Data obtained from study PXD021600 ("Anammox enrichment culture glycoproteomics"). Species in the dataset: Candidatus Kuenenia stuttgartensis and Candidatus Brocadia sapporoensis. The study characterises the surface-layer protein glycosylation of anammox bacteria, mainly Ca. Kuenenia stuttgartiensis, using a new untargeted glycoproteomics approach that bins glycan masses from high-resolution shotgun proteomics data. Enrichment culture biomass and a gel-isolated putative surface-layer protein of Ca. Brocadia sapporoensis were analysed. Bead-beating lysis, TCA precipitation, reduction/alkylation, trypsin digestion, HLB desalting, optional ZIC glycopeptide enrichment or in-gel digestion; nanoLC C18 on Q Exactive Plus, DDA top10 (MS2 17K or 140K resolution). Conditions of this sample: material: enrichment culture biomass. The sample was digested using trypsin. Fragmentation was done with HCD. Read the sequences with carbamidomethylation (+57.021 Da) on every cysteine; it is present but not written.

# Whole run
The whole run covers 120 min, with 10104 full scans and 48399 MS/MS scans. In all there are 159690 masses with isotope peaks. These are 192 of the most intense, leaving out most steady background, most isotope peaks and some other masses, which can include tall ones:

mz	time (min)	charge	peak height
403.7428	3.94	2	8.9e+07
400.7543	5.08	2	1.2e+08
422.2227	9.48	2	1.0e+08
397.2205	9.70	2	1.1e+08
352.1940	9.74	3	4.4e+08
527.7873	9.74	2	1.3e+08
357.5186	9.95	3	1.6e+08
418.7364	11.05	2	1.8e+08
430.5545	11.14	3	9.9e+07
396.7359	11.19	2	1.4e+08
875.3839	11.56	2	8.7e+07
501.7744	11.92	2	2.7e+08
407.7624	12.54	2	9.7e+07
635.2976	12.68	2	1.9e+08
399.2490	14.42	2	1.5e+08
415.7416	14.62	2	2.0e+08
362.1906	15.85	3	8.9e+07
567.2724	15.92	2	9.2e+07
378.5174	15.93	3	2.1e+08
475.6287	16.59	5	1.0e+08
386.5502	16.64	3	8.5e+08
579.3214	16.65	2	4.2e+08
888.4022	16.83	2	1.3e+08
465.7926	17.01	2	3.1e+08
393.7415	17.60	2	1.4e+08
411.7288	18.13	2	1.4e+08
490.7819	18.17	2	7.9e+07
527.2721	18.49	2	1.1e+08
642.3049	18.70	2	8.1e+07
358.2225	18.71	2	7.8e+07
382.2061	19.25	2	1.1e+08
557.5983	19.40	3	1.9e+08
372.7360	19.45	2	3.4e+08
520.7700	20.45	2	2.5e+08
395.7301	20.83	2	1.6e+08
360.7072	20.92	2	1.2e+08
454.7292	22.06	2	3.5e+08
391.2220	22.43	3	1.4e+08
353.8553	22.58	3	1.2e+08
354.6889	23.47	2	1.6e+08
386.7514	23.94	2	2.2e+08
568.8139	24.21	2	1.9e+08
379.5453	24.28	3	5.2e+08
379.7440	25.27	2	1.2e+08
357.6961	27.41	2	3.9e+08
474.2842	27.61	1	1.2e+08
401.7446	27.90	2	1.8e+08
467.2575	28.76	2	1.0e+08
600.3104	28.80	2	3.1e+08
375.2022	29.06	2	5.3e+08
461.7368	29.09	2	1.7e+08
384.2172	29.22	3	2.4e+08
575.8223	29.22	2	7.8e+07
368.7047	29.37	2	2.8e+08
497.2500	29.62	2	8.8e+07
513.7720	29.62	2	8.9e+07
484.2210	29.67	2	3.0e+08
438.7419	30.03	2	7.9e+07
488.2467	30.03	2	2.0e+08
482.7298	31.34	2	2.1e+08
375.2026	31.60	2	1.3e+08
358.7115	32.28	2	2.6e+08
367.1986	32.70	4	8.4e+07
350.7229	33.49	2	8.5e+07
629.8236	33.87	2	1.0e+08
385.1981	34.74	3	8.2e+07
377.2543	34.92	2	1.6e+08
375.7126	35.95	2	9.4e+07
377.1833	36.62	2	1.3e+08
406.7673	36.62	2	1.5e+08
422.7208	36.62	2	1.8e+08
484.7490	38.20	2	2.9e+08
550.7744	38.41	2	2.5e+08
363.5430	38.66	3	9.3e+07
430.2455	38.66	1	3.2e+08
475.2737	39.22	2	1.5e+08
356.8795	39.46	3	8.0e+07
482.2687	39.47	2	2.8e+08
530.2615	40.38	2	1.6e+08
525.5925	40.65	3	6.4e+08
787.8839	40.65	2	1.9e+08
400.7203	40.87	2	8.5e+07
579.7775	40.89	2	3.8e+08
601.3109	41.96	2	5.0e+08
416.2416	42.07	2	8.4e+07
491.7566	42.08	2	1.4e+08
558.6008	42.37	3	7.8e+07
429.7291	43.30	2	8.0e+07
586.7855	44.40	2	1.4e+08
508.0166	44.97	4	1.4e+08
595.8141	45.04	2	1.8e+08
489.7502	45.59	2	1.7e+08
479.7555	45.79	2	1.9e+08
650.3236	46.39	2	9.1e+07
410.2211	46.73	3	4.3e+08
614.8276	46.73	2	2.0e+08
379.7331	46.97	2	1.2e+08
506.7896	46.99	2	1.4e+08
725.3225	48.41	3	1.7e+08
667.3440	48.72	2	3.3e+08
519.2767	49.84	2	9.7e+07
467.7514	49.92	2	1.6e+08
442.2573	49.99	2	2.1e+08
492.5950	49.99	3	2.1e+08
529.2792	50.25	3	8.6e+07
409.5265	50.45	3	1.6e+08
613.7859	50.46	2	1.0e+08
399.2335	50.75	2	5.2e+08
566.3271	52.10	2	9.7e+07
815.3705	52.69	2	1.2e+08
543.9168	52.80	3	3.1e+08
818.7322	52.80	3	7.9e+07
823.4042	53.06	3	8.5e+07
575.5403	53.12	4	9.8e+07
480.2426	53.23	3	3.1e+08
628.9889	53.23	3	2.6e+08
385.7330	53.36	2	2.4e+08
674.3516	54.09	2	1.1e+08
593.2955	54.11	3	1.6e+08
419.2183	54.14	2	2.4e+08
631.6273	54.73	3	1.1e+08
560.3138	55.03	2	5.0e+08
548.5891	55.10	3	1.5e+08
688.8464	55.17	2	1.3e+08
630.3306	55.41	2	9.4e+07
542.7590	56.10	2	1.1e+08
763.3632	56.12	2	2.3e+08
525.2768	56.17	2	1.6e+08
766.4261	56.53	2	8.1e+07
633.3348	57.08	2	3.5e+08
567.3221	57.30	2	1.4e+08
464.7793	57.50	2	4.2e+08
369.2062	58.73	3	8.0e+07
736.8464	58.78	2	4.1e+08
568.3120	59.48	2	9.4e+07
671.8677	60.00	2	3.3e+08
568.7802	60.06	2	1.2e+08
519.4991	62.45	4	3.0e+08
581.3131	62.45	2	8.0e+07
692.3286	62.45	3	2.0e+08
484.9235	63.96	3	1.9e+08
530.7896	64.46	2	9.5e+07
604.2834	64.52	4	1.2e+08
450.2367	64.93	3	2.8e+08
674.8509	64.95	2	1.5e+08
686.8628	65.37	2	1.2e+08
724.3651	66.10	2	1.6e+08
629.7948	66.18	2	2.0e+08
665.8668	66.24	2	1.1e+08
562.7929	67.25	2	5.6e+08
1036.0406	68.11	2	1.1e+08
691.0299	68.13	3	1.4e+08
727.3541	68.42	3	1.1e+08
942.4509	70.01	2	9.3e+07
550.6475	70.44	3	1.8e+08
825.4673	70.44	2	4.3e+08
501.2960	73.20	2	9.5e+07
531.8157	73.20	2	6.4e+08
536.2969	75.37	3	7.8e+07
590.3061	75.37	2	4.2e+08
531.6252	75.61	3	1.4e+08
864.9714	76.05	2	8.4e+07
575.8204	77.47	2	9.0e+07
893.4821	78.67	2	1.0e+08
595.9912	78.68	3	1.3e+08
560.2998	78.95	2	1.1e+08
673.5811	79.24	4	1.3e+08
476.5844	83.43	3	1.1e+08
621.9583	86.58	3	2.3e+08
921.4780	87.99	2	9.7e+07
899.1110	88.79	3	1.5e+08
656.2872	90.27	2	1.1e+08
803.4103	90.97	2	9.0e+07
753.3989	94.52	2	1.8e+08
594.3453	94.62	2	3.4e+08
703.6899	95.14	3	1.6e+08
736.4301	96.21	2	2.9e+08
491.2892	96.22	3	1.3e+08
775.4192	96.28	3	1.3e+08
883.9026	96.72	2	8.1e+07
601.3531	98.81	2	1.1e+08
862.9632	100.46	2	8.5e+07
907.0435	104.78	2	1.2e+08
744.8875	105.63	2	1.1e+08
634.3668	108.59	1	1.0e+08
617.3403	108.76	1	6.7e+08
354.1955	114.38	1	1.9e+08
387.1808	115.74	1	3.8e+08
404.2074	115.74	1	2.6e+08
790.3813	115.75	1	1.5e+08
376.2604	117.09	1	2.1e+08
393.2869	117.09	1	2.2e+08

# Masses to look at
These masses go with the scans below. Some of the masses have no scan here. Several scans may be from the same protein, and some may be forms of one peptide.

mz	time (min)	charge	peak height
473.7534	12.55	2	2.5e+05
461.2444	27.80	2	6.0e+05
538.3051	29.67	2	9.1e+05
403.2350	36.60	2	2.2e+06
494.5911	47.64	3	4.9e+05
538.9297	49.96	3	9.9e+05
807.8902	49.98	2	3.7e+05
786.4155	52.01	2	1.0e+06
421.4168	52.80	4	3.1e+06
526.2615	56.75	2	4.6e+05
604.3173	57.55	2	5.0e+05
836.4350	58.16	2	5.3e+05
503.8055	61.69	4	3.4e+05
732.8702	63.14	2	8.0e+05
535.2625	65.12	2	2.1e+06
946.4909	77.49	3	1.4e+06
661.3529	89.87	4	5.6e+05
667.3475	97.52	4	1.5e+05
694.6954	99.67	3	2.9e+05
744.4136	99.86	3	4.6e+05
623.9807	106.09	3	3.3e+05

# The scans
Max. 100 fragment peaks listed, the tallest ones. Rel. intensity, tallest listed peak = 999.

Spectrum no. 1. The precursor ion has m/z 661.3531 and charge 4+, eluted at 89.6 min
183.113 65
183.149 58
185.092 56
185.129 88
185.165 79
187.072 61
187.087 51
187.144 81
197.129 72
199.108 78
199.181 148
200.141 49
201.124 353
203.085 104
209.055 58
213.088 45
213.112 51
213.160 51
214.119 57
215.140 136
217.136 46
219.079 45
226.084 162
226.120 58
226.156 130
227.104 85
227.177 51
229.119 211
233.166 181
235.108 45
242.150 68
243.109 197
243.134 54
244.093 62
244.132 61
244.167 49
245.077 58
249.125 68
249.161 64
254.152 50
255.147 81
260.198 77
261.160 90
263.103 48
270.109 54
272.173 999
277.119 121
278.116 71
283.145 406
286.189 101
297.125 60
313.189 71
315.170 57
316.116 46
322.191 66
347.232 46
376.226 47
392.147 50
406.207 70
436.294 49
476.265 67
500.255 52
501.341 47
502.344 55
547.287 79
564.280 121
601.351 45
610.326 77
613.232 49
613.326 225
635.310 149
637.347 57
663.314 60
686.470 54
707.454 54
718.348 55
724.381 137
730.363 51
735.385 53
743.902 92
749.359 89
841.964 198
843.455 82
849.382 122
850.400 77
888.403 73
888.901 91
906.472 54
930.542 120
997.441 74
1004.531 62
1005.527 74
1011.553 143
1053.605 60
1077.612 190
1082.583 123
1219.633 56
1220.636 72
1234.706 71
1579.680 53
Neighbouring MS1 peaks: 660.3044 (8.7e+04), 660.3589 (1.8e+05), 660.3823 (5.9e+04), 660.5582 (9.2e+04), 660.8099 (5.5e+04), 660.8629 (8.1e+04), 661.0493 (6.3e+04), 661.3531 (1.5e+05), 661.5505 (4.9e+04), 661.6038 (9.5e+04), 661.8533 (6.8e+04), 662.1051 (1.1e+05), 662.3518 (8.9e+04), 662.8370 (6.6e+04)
Peak identities: a2 201.12 | b2 229.12 | y2 322.19 | y11^2 610.33 | y5 613.33 | b7 718.35 | y14-NH3^2 735.39 | y14^2 743.90 | y16^2 841.96 | y9 1011.55 | y10 1082.58 | y11 1219.63 | y11 iso1 1220.64
Peptide call: VEGEGVFEIPVGPIHAGVIEPGHFR [0.90]

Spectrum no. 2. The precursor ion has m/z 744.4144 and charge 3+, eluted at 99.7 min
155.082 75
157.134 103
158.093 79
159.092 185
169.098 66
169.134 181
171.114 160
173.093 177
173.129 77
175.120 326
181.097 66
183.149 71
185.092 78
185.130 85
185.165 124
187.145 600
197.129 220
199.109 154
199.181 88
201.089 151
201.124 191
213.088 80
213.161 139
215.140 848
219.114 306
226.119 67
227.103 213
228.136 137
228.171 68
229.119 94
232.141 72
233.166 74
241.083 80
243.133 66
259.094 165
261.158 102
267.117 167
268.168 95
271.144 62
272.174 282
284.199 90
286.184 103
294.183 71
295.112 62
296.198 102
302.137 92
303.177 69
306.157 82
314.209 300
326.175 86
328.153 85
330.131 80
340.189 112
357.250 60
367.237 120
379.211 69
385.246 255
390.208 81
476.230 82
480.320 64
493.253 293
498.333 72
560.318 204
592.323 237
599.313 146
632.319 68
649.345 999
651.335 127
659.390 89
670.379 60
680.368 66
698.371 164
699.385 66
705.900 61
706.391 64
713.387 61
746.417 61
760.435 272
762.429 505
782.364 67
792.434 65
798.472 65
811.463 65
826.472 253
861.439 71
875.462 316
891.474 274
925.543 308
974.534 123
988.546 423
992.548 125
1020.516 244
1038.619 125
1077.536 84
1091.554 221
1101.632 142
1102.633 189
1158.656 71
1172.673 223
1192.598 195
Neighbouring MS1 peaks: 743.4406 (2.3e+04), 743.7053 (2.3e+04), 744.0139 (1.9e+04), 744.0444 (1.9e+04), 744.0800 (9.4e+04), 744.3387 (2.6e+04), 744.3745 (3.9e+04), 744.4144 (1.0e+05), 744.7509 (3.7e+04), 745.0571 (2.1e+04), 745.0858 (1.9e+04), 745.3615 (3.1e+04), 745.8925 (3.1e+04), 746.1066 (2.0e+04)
Peak identities: y1-NH3 158.09 | y1 175.12 | b2 228.17 | y2 232.14 | int(GVN) 271.14 | int(VIT-H2O) 296.20 | int(TAE) 302.14 | int(VIT) 314.21 | int(PTE) 328.15 | int(AEE) 330.13 | y3 379.21 | int(VITA) 385.25 | y4-NH3 476.23 | y4 493.25 | y5 592.32 | y6-NH3 632.32 | y6 649.35 | b13^2 670.38 | b7 713.39 | y7 762.43 | a8 798.47 | b8 826.47 | y8 891.47 | b9 925.54 | y9 1020.52 | b10 1038.62 | y10 1091.55 | y11 1192.60
Peptide call: KVPTETGLVITAEEIGVNFGR selected as M+1 [0.99]

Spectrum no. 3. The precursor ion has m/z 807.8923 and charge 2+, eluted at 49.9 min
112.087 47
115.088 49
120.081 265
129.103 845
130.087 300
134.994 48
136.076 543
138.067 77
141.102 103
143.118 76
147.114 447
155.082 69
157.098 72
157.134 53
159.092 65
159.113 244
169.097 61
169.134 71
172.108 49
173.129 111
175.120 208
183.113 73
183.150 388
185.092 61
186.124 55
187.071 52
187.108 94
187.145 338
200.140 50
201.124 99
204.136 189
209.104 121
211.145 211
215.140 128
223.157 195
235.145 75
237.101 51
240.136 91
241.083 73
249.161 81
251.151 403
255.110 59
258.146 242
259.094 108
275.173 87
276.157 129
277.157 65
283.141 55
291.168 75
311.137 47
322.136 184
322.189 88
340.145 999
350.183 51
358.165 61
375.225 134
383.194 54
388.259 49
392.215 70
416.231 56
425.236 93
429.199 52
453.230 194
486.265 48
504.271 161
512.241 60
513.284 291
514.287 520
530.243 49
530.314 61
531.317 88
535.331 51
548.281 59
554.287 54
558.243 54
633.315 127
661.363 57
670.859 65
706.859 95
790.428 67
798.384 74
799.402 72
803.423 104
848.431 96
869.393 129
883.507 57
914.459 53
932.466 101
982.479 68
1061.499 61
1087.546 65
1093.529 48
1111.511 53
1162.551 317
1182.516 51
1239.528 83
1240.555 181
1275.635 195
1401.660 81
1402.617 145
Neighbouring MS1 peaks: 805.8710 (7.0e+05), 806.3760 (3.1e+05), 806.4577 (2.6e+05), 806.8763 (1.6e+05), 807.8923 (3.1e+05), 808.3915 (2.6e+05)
Peak identities: y1-H2O 129.10 | y1-NH3 130.09 | y1 147.11 | y2-H2O 258.15 | y2 276.16 | b3-H2O 322.14 | int(AHL) 322.19 | b3 340.15 | int(EEV) 358.17 | y3 375.23 | a4 425.24 | int(EEGI) 429.20 | b4 453.23 | y4-H2O 486.27 | y4 504.27 | b5 554.29 | y5 633.32 | y12^2 706.86 | y7 803.42 | b8 869.39 | y8-H2O 914.46 | y8 932.47 | b9 982.48 | y9 1061.50 | b10 1111.51 | y10 1162.55 | b11 1240.56 | y11 1275.64
Peptide call: MAHLTEEGIEEVEK [0.99]

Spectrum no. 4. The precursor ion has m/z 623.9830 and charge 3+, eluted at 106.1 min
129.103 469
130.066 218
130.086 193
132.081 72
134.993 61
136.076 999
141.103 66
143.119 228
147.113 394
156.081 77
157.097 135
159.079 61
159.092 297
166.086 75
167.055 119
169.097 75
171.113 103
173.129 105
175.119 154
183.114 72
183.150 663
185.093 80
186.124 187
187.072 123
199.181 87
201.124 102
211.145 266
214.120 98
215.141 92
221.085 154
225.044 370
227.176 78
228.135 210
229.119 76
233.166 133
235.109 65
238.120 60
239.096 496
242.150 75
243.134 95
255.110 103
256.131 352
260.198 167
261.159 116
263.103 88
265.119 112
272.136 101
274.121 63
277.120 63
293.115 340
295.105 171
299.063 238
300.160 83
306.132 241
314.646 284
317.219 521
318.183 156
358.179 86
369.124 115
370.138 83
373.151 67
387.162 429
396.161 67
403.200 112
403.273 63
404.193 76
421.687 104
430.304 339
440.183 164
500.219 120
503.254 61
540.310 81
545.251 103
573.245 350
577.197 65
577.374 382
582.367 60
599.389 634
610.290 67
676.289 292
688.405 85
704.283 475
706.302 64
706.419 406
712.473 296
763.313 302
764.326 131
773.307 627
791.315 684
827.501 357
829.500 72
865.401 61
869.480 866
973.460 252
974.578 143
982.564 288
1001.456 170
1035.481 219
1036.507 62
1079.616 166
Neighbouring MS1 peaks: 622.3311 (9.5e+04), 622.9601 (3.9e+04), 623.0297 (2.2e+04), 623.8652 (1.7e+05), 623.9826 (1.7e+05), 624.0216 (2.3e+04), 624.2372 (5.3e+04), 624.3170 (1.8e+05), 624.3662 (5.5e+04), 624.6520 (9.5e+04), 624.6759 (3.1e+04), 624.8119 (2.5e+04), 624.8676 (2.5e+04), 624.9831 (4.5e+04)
Peak identities: y1-H2O 129.10 | y1-NH3 130.09 | imm. Y 136.08 | int(LG-CO) 143.12 | y1 147.11 | int(SP-CO) 157.10 | imm. W 159.09 | int(LG) 171.11 | int(PL-CO) 183.15 | int(SP) 185.09 | int(PL) 211.15 | int(FL-CO) 233.17 | b2-NH3 255.11 | y2 260.20 | int(FL) 261.16 | int(YE-CO) 265.12 | b2 272.14 | int(EF) 277.12 | int(YE) 293.12 | y3 317.22 | int(FLG) 318.18 | b3-NH3 370.14 | b3 387.16 | b6^2 396.16 | y4 430.30 | int(YEF) 440.18 | int(PLYE) 503.25 | y9^2 540.31 | a4 545.25 | b4 573.25 | y5 577.37 | a5 676.29 | y6-H2O 688.41 | b5 704.28 | y6 706.42 | b6-H2O 773.31 | b6 791.32 | y7 869.48 | a8 973.46 | y8 982.56 | b8 1001.46 | y9 1079.62
Peptide call: DRDWMSPLYEFLGLK [0.99]

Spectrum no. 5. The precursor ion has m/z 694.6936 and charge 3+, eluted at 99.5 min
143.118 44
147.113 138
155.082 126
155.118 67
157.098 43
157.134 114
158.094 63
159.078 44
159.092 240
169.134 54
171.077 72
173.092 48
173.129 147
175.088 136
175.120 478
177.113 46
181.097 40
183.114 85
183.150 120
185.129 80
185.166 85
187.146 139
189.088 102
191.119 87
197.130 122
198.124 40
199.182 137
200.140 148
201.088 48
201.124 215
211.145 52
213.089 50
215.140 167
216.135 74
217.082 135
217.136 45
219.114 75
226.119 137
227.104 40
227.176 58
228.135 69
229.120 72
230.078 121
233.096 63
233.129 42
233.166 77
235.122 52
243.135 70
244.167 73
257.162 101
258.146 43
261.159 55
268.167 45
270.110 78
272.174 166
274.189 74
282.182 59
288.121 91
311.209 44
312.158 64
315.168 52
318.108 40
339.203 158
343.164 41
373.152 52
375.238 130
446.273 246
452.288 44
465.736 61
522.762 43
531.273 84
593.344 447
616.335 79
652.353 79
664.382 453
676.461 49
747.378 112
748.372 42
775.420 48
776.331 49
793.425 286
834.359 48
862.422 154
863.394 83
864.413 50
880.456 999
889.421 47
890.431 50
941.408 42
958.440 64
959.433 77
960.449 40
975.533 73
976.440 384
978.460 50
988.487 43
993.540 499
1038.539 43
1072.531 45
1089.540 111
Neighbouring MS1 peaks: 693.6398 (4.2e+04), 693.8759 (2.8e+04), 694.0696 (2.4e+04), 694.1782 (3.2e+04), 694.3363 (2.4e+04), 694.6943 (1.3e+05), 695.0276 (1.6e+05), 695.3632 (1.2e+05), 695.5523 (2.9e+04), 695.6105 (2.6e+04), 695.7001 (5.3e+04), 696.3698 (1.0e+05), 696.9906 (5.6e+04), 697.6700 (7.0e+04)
Peak identities: int(AT-H2O) 155.08 | y1-NH3 158.09 | int(AT) 173.09 | a2 173.13 | y1 175.12 | b2-H2O 183.11 | int(SE-CO) 189.09 | int(AF-CO) 191.12 | int(SK-H2O) 198.12 | int(IL-CO) 199.18 | int(NI-CO) 200.14 | int(EA) 201.09 | b2 201.12 | int(SK) 216.14 | int(SE) 217.08 | int(AF) 219.11 | int(IL) 227.18 | int(NI) 228.14 | int(DN) 230.08 | int(TM) 233.10 | y2-NH3 257.16 | b5^2 258.15 | int(GET-H2O) 270.11 | y2 274.19 | int(GET) 288.12 | b3-H2O 311.21 | int(KGE) 315.17 | int(DNI) 343.16 | y3 375.24 | y4 446.27 | y5 593.34 | b6 616.34 | y6 664.38 | b7 747.38 | y7-H2O 775.42 | y7 793.43 | y8 880.46 | b9-H2O 958.44 | y9-H2O 975.53 | b9 976.44 | y9 993.54 | b10 1089.54
Peptide call: LSKGETMDNILSEAFATVR [0.99]

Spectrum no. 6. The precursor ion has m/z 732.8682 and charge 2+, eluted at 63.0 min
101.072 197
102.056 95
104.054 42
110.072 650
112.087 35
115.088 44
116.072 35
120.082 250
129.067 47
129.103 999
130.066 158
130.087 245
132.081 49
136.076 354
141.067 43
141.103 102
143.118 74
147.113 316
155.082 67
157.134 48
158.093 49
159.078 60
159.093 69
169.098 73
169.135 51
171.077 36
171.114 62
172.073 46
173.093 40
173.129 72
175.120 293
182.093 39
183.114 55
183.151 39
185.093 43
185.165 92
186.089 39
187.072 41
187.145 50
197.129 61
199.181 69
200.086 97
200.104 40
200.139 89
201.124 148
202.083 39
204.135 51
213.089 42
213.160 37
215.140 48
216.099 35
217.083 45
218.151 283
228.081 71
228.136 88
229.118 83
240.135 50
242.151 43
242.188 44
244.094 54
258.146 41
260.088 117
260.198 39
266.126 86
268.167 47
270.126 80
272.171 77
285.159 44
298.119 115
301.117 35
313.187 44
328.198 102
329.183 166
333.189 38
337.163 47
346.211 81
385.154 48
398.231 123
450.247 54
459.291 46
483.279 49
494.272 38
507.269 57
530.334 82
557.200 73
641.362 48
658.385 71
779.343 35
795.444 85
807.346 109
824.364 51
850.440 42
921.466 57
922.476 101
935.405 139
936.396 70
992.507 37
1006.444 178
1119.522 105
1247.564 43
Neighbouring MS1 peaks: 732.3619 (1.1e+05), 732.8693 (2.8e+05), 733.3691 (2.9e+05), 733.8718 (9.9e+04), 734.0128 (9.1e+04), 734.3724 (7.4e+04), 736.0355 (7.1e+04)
Peak identities: imm. Q 101.07 | imm. H 110.07 | y1-H2O 129.10 | y1-NH3 130.09 | y1 147.11 | imm. W 159.09 | y2-H2O 200.14 | y2-NH3 201.12 | y2 218.15 | int(SDG) 260.09 | a2 270.13 | b2 298.12 | int(QAI) 313.19 | y3-H2O 328.20 | y3-NH3 329.18 | int(HQA) 337.16 | y3 346.21 | b3 385.15 | y7^2 398.23 | int(LHQA) 450.25 | y4 459.29 | y9^2 483.28 | y5 530.33 | b5 557.20 | y6-NH3 641.36 | y6 658.39 | y7 795.44 | b7 807.35 | b8 935.41 | b9 1006.44 | b10 1119.52 | b11 1247.56
Peptide call: [Gln->pyro-Glu]-QWSDGLHQAIQAK [0.99]

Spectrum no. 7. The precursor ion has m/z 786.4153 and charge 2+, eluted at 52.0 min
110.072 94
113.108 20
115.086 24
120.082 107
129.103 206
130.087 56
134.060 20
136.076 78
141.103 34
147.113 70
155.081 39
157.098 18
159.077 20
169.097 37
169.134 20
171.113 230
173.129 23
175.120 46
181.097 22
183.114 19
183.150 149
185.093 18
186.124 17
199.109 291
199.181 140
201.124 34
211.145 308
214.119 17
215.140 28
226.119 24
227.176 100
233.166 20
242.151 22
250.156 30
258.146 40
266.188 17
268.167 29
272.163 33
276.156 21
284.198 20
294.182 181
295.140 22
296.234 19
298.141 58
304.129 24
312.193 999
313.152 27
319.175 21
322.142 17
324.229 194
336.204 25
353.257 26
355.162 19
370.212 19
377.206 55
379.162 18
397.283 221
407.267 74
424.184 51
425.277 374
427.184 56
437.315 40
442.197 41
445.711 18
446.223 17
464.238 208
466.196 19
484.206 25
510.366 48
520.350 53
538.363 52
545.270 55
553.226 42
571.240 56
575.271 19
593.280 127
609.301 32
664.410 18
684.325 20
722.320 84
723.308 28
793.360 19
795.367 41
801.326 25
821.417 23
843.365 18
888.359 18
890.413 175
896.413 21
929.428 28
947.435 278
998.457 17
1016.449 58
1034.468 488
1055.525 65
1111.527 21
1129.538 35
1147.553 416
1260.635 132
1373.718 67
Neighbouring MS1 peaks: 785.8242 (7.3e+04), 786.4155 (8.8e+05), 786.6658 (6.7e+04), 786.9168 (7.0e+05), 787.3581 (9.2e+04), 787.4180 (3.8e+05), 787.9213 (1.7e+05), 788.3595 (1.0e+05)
Peak identities: y1-H2O 129.10 | y1-NH3 130.09 | int(PA-CO) 141.10 | y1 147.11 | int(GP) 155.08 | int(PA) 169.10 | a2 171.11 | int(IS-CO) 173.13 | b2-H2O 181.10 | int(IS-H2O) 183.11 | int(PL-CO) 183.15 | b2 199.11 | int(LI-CO) 199.18 | int(IS) 201.12 | int(PL) 211.15 | int(GPA) 226.12 | int(LI) 227.18 | y2-H2O 258.15 | y2 276.16 | a3 284.20 | b3-H2O 294.18 | int(PAE) 298.14 | b3 312.19 | int(SGPA) 313.15 | int(PLI) 324.23 | int(GPAE) 355.16 | y3 377.21 | a4 397.28 | b4-H2O 407.27 | b4 425.28 | int(PAEE) 427.18 | int(PLII) 437.32 | y8^2 445.71 | y4-H2O 446.22 | y4 464.24 | a5 510.37 | b5-H2O 520.35 | b5 538.36 | y5-H2O 575.27 | y5 593.28 | b7-H2O 664.41 | y6 722.32 | y7 793.36 | y8 890.41 | y9-H2O 929.43 | y9 947.44 | y10-H2O 1016.45 | y10 1034.47 | y11-H2O 1129.54 | y11 1147.55 | y12 1260.64 | y13 1373.72
Peptide call: TPLIISGPAEESTEK [0.99]

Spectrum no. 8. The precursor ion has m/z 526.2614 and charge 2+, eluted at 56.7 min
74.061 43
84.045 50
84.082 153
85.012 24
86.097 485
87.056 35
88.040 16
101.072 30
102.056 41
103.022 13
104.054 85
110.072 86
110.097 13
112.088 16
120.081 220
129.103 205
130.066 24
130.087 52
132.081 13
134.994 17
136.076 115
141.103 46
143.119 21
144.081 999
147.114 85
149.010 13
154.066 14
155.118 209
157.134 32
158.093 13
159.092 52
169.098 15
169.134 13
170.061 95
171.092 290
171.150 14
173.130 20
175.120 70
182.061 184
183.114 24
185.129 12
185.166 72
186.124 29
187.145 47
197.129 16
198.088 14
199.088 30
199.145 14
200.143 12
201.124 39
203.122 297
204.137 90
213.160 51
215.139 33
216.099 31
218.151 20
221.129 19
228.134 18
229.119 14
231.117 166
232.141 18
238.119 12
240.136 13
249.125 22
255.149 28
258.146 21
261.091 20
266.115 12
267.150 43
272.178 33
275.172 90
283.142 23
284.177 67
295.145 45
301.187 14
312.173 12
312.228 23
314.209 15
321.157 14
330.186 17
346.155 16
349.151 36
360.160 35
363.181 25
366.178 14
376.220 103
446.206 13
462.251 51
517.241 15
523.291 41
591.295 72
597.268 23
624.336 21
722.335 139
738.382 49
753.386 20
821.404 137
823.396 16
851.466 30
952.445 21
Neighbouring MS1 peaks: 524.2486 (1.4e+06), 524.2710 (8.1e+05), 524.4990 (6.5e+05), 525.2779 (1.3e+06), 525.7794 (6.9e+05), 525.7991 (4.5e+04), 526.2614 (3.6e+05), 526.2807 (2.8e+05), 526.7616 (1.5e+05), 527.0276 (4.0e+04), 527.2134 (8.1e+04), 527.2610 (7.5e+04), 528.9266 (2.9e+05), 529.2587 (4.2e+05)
Peak identities: imm. E-H2O 84.05 | imm. E 102.06 | imm. M 104.05 | imm. R-NH3 112.09 | y1-NH3 158.09 | y1 175.12 | a2 203.12 | b2 231.12 | y2 232.14 | b3-H2O 312.17 | b3 330.19 | y3-NH3 346.16 | y3 363.18 | y4 462.25 | y5 591.30 | y6 722.34 | y7 821.40 | y8 952.45
Peptide call: VMVMEVMGR [0.99]

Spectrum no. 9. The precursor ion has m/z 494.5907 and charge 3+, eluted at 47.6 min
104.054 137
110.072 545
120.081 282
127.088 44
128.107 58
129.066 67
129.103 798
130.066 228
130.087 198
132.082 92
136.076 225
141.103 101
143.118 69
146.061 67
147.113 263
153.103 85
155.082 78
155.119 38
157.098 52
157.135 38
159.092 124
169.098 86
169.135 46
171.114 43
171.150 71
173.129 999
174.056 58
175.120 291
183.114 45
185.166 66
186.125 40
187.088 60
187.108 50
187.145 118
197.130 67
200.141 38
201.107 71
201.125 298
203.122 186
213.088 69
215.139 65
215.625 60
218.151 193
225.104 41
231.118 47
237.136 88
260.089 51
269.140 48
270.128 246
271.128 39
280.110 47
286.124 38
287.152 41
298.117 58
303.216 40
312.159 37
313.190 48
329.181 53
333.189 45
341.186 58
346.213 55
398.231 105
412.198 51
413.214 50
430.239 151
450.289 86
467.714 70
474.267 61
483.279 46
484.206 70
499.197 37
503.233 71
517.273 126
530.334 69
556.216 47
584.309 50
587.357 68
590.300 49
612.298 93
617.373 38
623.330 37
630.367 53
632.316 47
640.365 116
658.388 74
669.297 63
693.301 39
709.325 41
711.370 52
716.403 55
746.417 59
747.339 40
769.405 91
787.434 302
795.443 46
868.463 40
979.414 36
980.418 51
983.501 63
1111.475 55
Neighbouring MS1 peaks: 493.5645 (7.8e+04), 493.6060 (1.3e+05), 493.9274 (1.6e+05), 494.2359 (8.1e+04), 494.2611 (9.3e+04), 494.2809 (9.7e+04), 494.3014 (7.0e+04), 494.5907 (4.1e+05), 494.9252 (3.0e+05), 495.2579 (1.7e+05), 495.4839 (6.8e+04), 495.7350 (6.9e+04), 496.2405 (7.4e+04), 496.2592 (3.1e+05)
Compared with scan 6, this peptide measures about 17.03 Da heavier. Recurring here: that scan's y1, y2, y3, y5, y6, y7, y7^2 and y9^2.
Peak identities: imm. H 110.07 | y1-H2O 129.10 | y1-NH3 130.09 | y1 147.11 | imm. W 159.09 | y2-H2O 200.14 | y2-NH3 201.13 | y2 218.15 | int(SDG) 260.09 | a2 287.15 | b2-NH3 298.12 | int(QAI) 313.19 | y3-NH3 329.18 | y3 346.21 | y7^2 398.23 | b8-H2O^2 467.71 | y9^2 483.28 | b4-H2O 499.20 | b9-H2O^2 503.23 | y5 530.33 | b5-H2O 556.22 | y11^2 584.31 | y6 658.39 | b6-H2O 669.30 | y7 795.44
Peptide call: QWSDGLHQAIQAK [0.99]

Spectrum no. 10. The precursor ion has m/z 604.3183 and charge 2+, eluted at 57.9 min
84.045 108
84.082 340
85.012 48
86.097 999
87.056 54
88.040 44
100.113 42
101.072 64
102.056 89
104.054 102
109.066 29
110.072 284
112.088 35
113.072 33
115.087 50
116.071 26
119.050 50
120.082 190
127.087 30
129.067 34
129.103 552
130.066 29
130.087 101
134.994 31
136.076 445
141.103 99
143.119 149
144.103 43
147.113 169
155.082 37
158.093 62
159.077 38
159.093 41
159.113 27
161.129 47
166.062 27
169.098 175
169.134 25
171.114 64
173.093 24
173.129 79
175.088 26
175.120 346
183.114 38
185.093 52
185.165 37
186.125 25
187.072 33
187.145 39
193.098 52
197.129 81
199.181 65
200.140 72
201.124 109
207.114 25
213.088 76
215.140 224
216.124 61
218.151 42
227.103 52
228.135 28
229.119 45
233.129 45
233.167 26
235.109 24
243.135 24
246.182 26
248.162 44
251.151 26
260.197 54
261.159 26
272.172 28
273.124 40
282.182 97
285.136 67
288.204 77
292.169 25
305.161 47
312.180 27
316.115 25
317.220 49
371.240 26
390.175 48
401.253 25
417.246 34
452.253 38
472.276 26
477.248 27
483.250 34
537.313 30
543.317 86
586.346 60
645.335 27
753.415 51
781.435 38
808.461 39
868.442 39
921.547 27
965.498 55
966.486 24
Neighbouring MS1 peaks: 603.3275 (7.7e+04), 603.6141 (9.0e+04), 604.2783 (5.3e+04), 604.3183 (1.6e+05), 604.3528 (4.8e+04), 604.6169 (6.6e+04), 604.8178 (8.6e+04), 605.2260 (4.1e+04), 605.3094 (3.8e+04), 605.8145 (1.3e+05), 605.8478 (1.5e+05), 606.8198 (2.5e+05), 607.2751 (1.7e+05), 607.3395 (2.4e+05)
Peak identities: imm. E-H2O 84.05 | imm. K-NH3 84.08 | imm. L/I 86.10 | imm. D 88.04 | a1 102.06 | imm. F 120.08 | y1-H2O 129.10 | y1-NH3 130.09 | y1 147.11 | a2 215.14 | b2 243.14 | y2 248.16 | y4 452.25 | y9^2 483.25 | y7 753.42 | y8 868.44 | y9 965.50
Peptide call: EIPDSTLGFTK [0.70] or none of these [0.30]

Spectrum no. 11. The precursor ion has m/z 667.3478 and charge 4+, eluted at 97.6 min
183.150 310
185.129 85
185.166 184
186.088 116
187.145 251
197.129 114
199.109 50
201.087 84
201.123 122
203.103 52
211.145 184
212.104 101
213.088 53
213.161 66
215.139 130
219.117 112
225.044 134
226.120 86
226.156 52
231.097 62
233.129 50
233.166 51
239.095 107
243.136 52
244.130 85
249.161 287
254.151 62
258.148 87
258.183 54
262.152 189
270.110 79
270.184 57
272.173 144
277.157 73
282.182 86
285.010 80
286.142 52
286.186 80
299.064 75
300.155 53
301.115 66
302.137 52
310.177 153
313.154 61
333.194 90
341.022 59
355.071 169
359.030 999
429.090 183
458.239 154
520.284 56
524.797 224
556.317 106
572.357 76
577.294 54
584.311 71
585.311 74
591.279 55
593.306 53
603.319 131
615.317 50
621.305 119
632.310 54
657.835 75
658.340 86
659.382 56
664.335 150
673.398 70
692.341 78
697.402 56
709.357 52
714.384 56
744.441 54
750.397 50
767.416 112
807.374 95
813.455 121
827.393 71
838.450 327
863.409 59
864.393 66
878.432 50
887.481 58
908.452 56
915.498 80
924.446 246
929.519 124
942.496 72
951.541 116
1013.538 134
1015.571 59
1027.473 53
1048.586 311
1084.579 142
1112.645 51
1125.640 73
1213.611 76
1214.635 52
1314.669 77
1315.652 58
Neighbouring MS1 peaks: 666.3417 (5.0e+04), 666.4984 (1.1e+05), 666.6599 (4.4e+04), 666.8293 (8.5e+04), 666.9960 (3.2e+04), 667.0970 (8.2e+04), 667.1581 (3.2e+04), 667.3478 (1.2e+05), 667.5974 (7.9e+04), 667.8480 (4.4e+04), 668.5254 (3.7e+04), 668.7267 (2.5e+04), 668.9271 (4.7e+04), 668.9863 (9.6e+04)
Peak identities: a2 249.16 | b2 277.16 | y2 310.18 | b4 520.28 | y11^2 657.84 | y11^2 iso1 658.34 | y12^2 714.38 | y6 813.46 | b8 908.45 | y7 942.50 | y8 1013.54 | y9 1084.58 | y10 1213.61 | y11 1314.67
Peptide call: LYDKLSGMTGTALTEAAEFDKIYK selected as M+1 [0.90]

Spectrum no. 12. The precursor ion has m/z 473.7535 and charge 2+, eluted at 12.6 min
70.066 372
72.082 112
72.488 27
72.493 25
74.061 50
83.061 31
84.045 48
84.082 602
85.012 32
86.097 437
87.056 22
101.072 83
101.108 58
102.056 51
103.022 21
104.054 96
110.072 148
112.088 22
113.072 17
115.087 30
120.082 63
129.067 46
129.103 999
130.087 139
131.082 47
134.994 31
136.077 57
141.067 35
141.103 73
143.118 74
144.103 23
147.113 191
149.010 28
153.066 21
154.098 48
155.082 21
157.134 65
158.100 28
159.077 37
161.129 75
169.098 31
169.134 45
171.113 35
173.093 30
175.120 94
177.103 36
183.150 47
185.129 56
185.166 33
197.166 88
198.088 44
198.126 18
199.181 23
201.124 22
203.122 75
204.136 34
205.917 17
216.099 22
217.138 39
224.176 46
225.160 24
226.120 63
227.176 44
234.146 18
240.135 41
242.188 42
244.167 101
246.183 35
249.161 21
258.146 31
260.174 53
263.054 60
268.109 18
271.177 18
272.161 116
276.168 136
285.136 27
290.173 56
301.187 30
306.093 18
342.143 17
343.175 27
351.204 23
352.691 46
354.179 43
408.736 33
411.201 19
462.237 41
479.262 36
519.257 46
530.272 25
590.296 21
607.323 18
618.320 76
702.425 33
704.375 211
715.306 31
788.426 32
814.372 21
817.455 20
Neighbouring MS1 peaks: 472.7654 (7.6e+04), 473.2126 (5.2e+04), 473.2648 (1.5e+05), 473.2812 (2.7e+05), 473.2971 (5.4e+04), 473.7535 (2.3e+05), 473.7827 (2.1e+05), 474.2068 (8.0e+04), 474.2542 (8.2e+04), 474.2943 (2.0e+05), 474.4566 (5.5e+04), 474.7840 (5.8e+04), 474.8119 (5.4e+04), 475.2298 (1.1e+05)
Peak identities: imm. V 72.08 | imm. T 74.06 | imm. Q-NH3 84.05 | imm. L/I 86.10 | imm. Q 101.07 | imm. R-NH3 112.09 | a2 131.08 | b2-H2O 141.07 | b2 159.08 | y1 175.12 | b3-H2O 198.09 | b3 216.10 | y2 276.17 | y4 519.26 | y5 618.32 | y7 788.43
Peptide call: ASGIVQDTR [0.60] or none of these [0.40]
Probably co-isolated: KLPQQGFK/2 at m/z 473.28, with y1 147.11 | b2 242.19 | y3 351.20 | y4 479.26 | y5 607.32 | y6 704.38 | y7 817.46

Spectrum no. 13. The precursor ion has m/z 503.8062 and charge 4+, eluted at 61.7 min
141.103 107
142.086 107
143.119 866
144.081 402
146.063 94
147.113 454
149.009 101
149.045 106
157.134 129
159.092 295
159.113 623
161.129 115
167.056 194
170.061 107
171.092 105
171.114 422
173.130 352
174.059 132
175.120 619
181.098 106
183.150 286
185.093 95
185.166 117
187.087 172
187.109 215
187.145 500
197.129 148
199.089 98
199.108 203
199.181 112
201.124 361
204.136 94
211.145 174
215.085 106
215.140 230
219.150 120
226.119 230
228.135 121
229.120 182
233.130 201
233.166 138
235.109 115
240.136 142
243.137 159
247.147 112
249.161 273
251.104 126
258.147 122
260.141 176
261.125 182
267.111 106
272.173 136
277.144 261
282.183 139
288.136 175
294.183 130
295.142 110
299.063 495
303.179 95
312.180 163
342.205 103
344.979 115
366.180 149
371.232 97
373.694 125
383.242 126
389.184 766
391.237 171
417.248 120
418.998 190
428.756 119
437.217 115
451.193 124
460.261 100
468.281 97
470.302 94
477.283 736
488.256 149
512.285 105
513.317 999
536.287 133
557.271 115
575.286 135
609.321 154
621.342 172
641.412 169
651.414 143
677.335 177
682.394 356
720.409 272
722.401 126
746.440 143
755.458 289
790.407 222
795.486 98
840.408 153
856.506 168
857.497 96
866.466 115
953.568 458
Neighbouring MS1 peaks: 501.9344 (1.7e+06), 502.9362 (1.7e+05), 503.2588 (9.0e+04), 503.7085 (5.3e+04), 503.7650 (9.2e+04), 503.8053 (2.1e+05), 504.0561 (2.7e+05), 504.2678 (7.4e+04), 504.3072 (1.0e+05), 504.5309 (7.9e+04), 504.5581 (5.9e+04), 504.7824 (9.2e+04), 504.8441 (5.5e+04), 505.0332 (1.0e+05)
Peak identities: y1 175.12 | a2 249.16 | y2 303.18 | int(LEV) 342.21 | int(KLE) 371.23 | y7^2 428.76 | y8-H2O^2 468.28 | int(KLEV) 470.30 | y8^2 477.28 | y4 513.32 | y5 641.41 | y6 755.46 | y7 856.51
Peptide call: IYKLEVVTIPTNKPLQR [0.99]

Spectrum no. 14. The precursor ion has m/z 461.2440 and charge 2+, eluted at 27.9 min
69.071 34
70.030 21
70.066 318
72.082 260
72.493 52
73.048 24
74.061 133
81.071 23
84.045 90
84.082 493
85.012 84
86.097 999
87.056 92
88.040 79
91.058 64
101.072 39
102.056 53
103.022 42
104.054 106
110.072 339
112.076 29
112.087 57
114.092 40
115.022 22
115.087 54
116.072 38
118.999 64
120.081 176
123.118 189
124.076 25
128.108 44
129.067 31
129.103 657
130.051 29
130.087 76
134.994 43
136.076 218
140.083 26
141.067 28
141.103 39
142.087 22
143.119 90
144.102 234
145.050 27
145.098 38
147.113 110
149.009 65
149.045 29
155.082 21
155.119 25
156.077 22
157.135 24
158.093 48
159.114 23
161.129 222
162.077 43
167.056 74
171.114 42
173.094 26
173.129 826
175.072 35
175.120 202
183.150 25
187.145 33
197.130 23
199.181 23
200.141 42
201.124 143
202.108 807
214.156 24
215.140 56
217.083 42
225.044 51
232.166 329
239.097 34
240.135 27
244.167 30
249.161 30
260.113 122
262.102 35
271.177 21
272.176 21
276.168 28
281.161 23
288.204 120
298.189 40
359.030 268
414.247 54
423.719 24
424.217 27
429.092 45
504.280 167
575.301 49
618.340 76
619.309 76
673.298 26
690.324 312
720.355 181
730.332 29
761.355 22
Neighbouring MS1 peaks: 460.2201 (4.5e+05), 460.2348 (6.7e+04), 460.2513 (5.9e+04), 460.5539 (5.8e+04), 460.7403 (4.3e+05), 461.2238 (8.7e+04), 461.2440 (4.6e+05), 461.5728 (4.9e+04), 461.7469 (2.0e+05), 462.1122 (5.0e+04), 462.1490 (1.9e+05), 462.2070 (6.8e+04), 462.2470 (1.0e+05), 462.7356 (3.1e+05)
Peak identities: imm. T 74.06 | imm. E-H2O 84.05 | imm. L/I 86.10 | imm. D 88.04 | imm. E 102.06 | imm. R-NH3 112.09 | y1-NH3 158.09 | a2 173.13 | y1 175.12 | b2 201.12 | y2-NH3 271.18 | y2 288.20 | y4 504.28 | y5 619.31 | y6 720.36
Peptide call: SLTDSELR selected as M+1 [0.75] or none of these [0.25]

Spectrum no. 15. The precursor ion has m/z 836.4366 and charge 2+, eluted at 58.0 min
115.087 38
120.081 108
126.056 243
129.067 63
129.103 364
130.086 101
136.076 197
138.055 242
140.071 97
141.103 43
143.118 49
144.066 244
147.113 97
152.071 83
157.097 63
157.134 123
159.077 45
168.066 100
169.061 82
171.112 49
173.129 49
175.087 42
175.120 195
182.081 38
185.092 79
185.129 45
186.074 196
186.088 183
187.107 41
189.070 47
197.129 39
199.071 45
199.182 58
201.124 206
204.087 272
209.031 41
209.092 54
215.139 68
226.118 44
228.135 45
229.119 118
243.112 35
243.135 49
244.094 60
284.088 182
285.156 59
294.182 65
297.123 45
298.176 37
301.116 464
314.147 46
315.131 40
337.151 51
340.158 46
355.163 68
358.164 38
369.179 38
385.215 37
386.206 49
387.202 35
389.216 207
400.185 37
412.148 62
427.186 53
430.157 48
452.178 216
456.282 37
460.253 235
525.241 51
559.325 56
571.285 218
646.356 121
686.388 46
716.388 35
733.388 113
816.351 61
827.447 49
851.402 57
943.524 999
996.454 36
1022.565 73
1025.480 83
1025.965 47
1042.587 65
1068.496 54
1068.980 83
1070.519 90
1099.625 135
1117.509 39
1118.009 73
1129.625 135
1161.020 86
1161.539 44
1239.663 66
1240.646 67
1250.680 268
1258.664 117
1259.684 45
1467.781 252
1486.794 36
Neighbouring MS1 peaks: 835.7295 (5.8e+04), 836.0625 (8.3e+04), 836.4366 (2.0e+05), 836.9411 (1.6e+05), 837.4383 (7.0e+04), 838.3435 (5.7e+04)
Peak identities: y1-H2O 129.10 | y1-NH3 130.09 | y1 147.11 | b2-NH3 169.06 | b2 186.09 | int(VAG) 228.14 | int(GGQ) 243.11 | b3-NH3 284.09 | int(VAGG) 285.16 | int(PLS) 298.18 | b3 301.12 | int(AGGQ) 314.15 | int(DIE) 358.16 | y4 389.22 | y5 460.25 | y6 559.33 | y7 646.36 | y14^2 686.39 | y8 733.39 | y10 943.52 | y11 1042.59 | y12 1129.63 | y13-H2O 1240.65 | y13 1258.66 | y15 1486.79
Peptide call: GQDIESVPLSSVAGGQK [0.99]

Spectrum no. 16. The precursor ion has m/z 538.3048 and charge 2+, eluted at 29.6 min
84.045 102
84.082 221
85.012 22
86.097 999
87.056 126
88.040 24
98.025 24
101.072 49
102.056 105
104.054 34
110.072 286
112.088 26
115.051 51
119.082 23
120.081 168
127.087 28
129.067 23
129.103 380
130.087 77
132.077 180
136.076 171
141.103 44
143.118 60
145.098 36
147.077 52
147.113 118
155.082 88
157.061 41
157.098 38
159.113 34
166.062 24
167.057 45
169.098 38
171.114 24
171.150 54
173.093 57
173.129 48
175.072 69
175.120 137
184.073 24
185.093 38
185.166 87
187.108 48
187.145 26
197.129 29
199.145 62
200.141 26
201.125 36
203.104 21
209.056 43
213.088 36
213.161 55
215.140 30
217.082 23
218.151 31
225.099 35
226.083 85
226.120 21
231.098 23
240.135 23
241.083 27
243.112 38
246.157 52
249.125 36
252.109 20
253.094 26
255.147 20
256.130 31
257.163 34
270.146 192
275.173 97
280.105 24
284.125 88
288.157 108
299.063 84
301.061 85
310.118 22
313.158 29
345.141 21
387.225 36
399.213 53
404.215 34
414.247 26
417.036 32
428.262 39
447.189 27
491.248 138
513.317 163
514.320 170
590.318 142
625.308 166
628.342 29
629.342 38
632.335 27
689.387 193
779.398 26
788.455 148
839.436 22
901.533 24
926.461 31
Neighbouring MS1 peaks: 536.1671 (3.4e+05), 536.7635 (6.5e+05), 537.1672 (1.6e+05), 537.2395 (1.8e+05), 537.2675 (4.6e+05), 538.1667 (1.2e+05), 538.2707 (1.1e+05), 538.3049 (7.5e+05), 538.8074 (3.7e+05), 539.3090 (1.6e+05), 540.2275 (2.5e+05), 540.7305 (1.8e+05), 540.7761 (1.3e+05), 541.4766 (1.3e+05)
Peak identities: imm. E-H2O 84.05 | imm. K-NH3 84.08 | imm. L/I 86.10 | imm. E 102.06 | y1-H2O 129.10 | y1-NH3 130.09 | a2 147.08 | y1 147.11 | b2-H2O 157.06 | b2 175.07 | y2-H2O 200.14 | y2-NH3 201.13 | y2 218.15 | y3-H2O 257.16 | b3-H2O 270.15 | y3 275.17 | b3 288.16 | int(SEGA) 345.14 | b4 387.23 | y4 404.22 | y5 491.25 | y6 590.32 | y7 689.39 | y8 788.46 | y9 901.53
Peptide call: SSIVVVSEGAK [0.99]

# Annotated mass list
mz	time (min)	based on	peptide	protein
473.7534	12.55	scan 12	ASGIVQDTR (uncertain)	hycE, if the peptide is right
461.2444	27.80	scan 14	SLTDSELR selected as M+1 (uncertain)	secA, if the peptide is right
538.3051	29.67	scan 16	SSIVVVSEGAK	pfk
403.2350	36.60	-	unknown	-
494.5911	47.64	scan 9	QWSDGLHQAIQAK	secA
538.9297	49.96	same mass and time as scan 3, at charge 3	MAHLTEEGIEEVEK	secA
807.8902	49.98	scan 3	MAHLTEEGIEEVEK	secA
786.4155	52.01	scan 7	TPLIISGPAEESTEK	secA
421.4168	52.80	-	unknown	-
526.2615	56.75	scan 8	VMVMEVMGR	pfk
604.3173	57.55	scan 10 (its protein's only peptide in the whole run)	EIPDSTLGFTK (uncertain)	PDGLE domain-containing protein (A0A2C9CB98), if the peptide is right (rests on one peptide)
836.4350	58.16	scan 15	GQDIESVPLSSVAGGQK	pfk
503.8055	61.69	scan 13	IYKLEVVTIPTNKPLQR	secA
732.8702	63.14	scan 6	[Gln->pyro-Glu]-QWSDGLHQAIQAK	secA
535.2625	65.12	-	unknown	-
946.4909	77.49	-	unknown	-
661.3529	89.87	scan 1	VEGEGVFEIPVGPIHAGVIEPGHFR	hycE
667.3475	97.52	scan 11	LYDKLSGMTGTALTEAAEFDKIYK selected as M+1	secA
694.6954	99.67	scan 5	LSKGETMDNILSEAFATVR	secA
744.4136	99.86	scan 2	KVPTETGLVITAEEIGVNFGR selected as M+1	pfk
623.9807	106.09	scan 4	DRDWMSPLYEFLGLK	secA

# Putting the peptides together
- Scans 2, 8, 15 and 16: 4 peptides of ATP-dependent 6-phosphofructokinase (pfk, A0A2C9CGC6, Kuenenia stuttgartiensis). These scans cover residues 215-223, 267-277 and 363-400 of its 402 residues.
- Scans 3, 4, 5, 6, 7, 9, 11 and 13: 7 peptides of Protein translocase subunit SecA (secA, Q1PUK6, Kuenenia stuttgartiensis). These scans cover residues 50-68, 145-159, 229-243, 268-281, 338-350 and 373-410 of its 880 residues. Scan 14 may belong here too.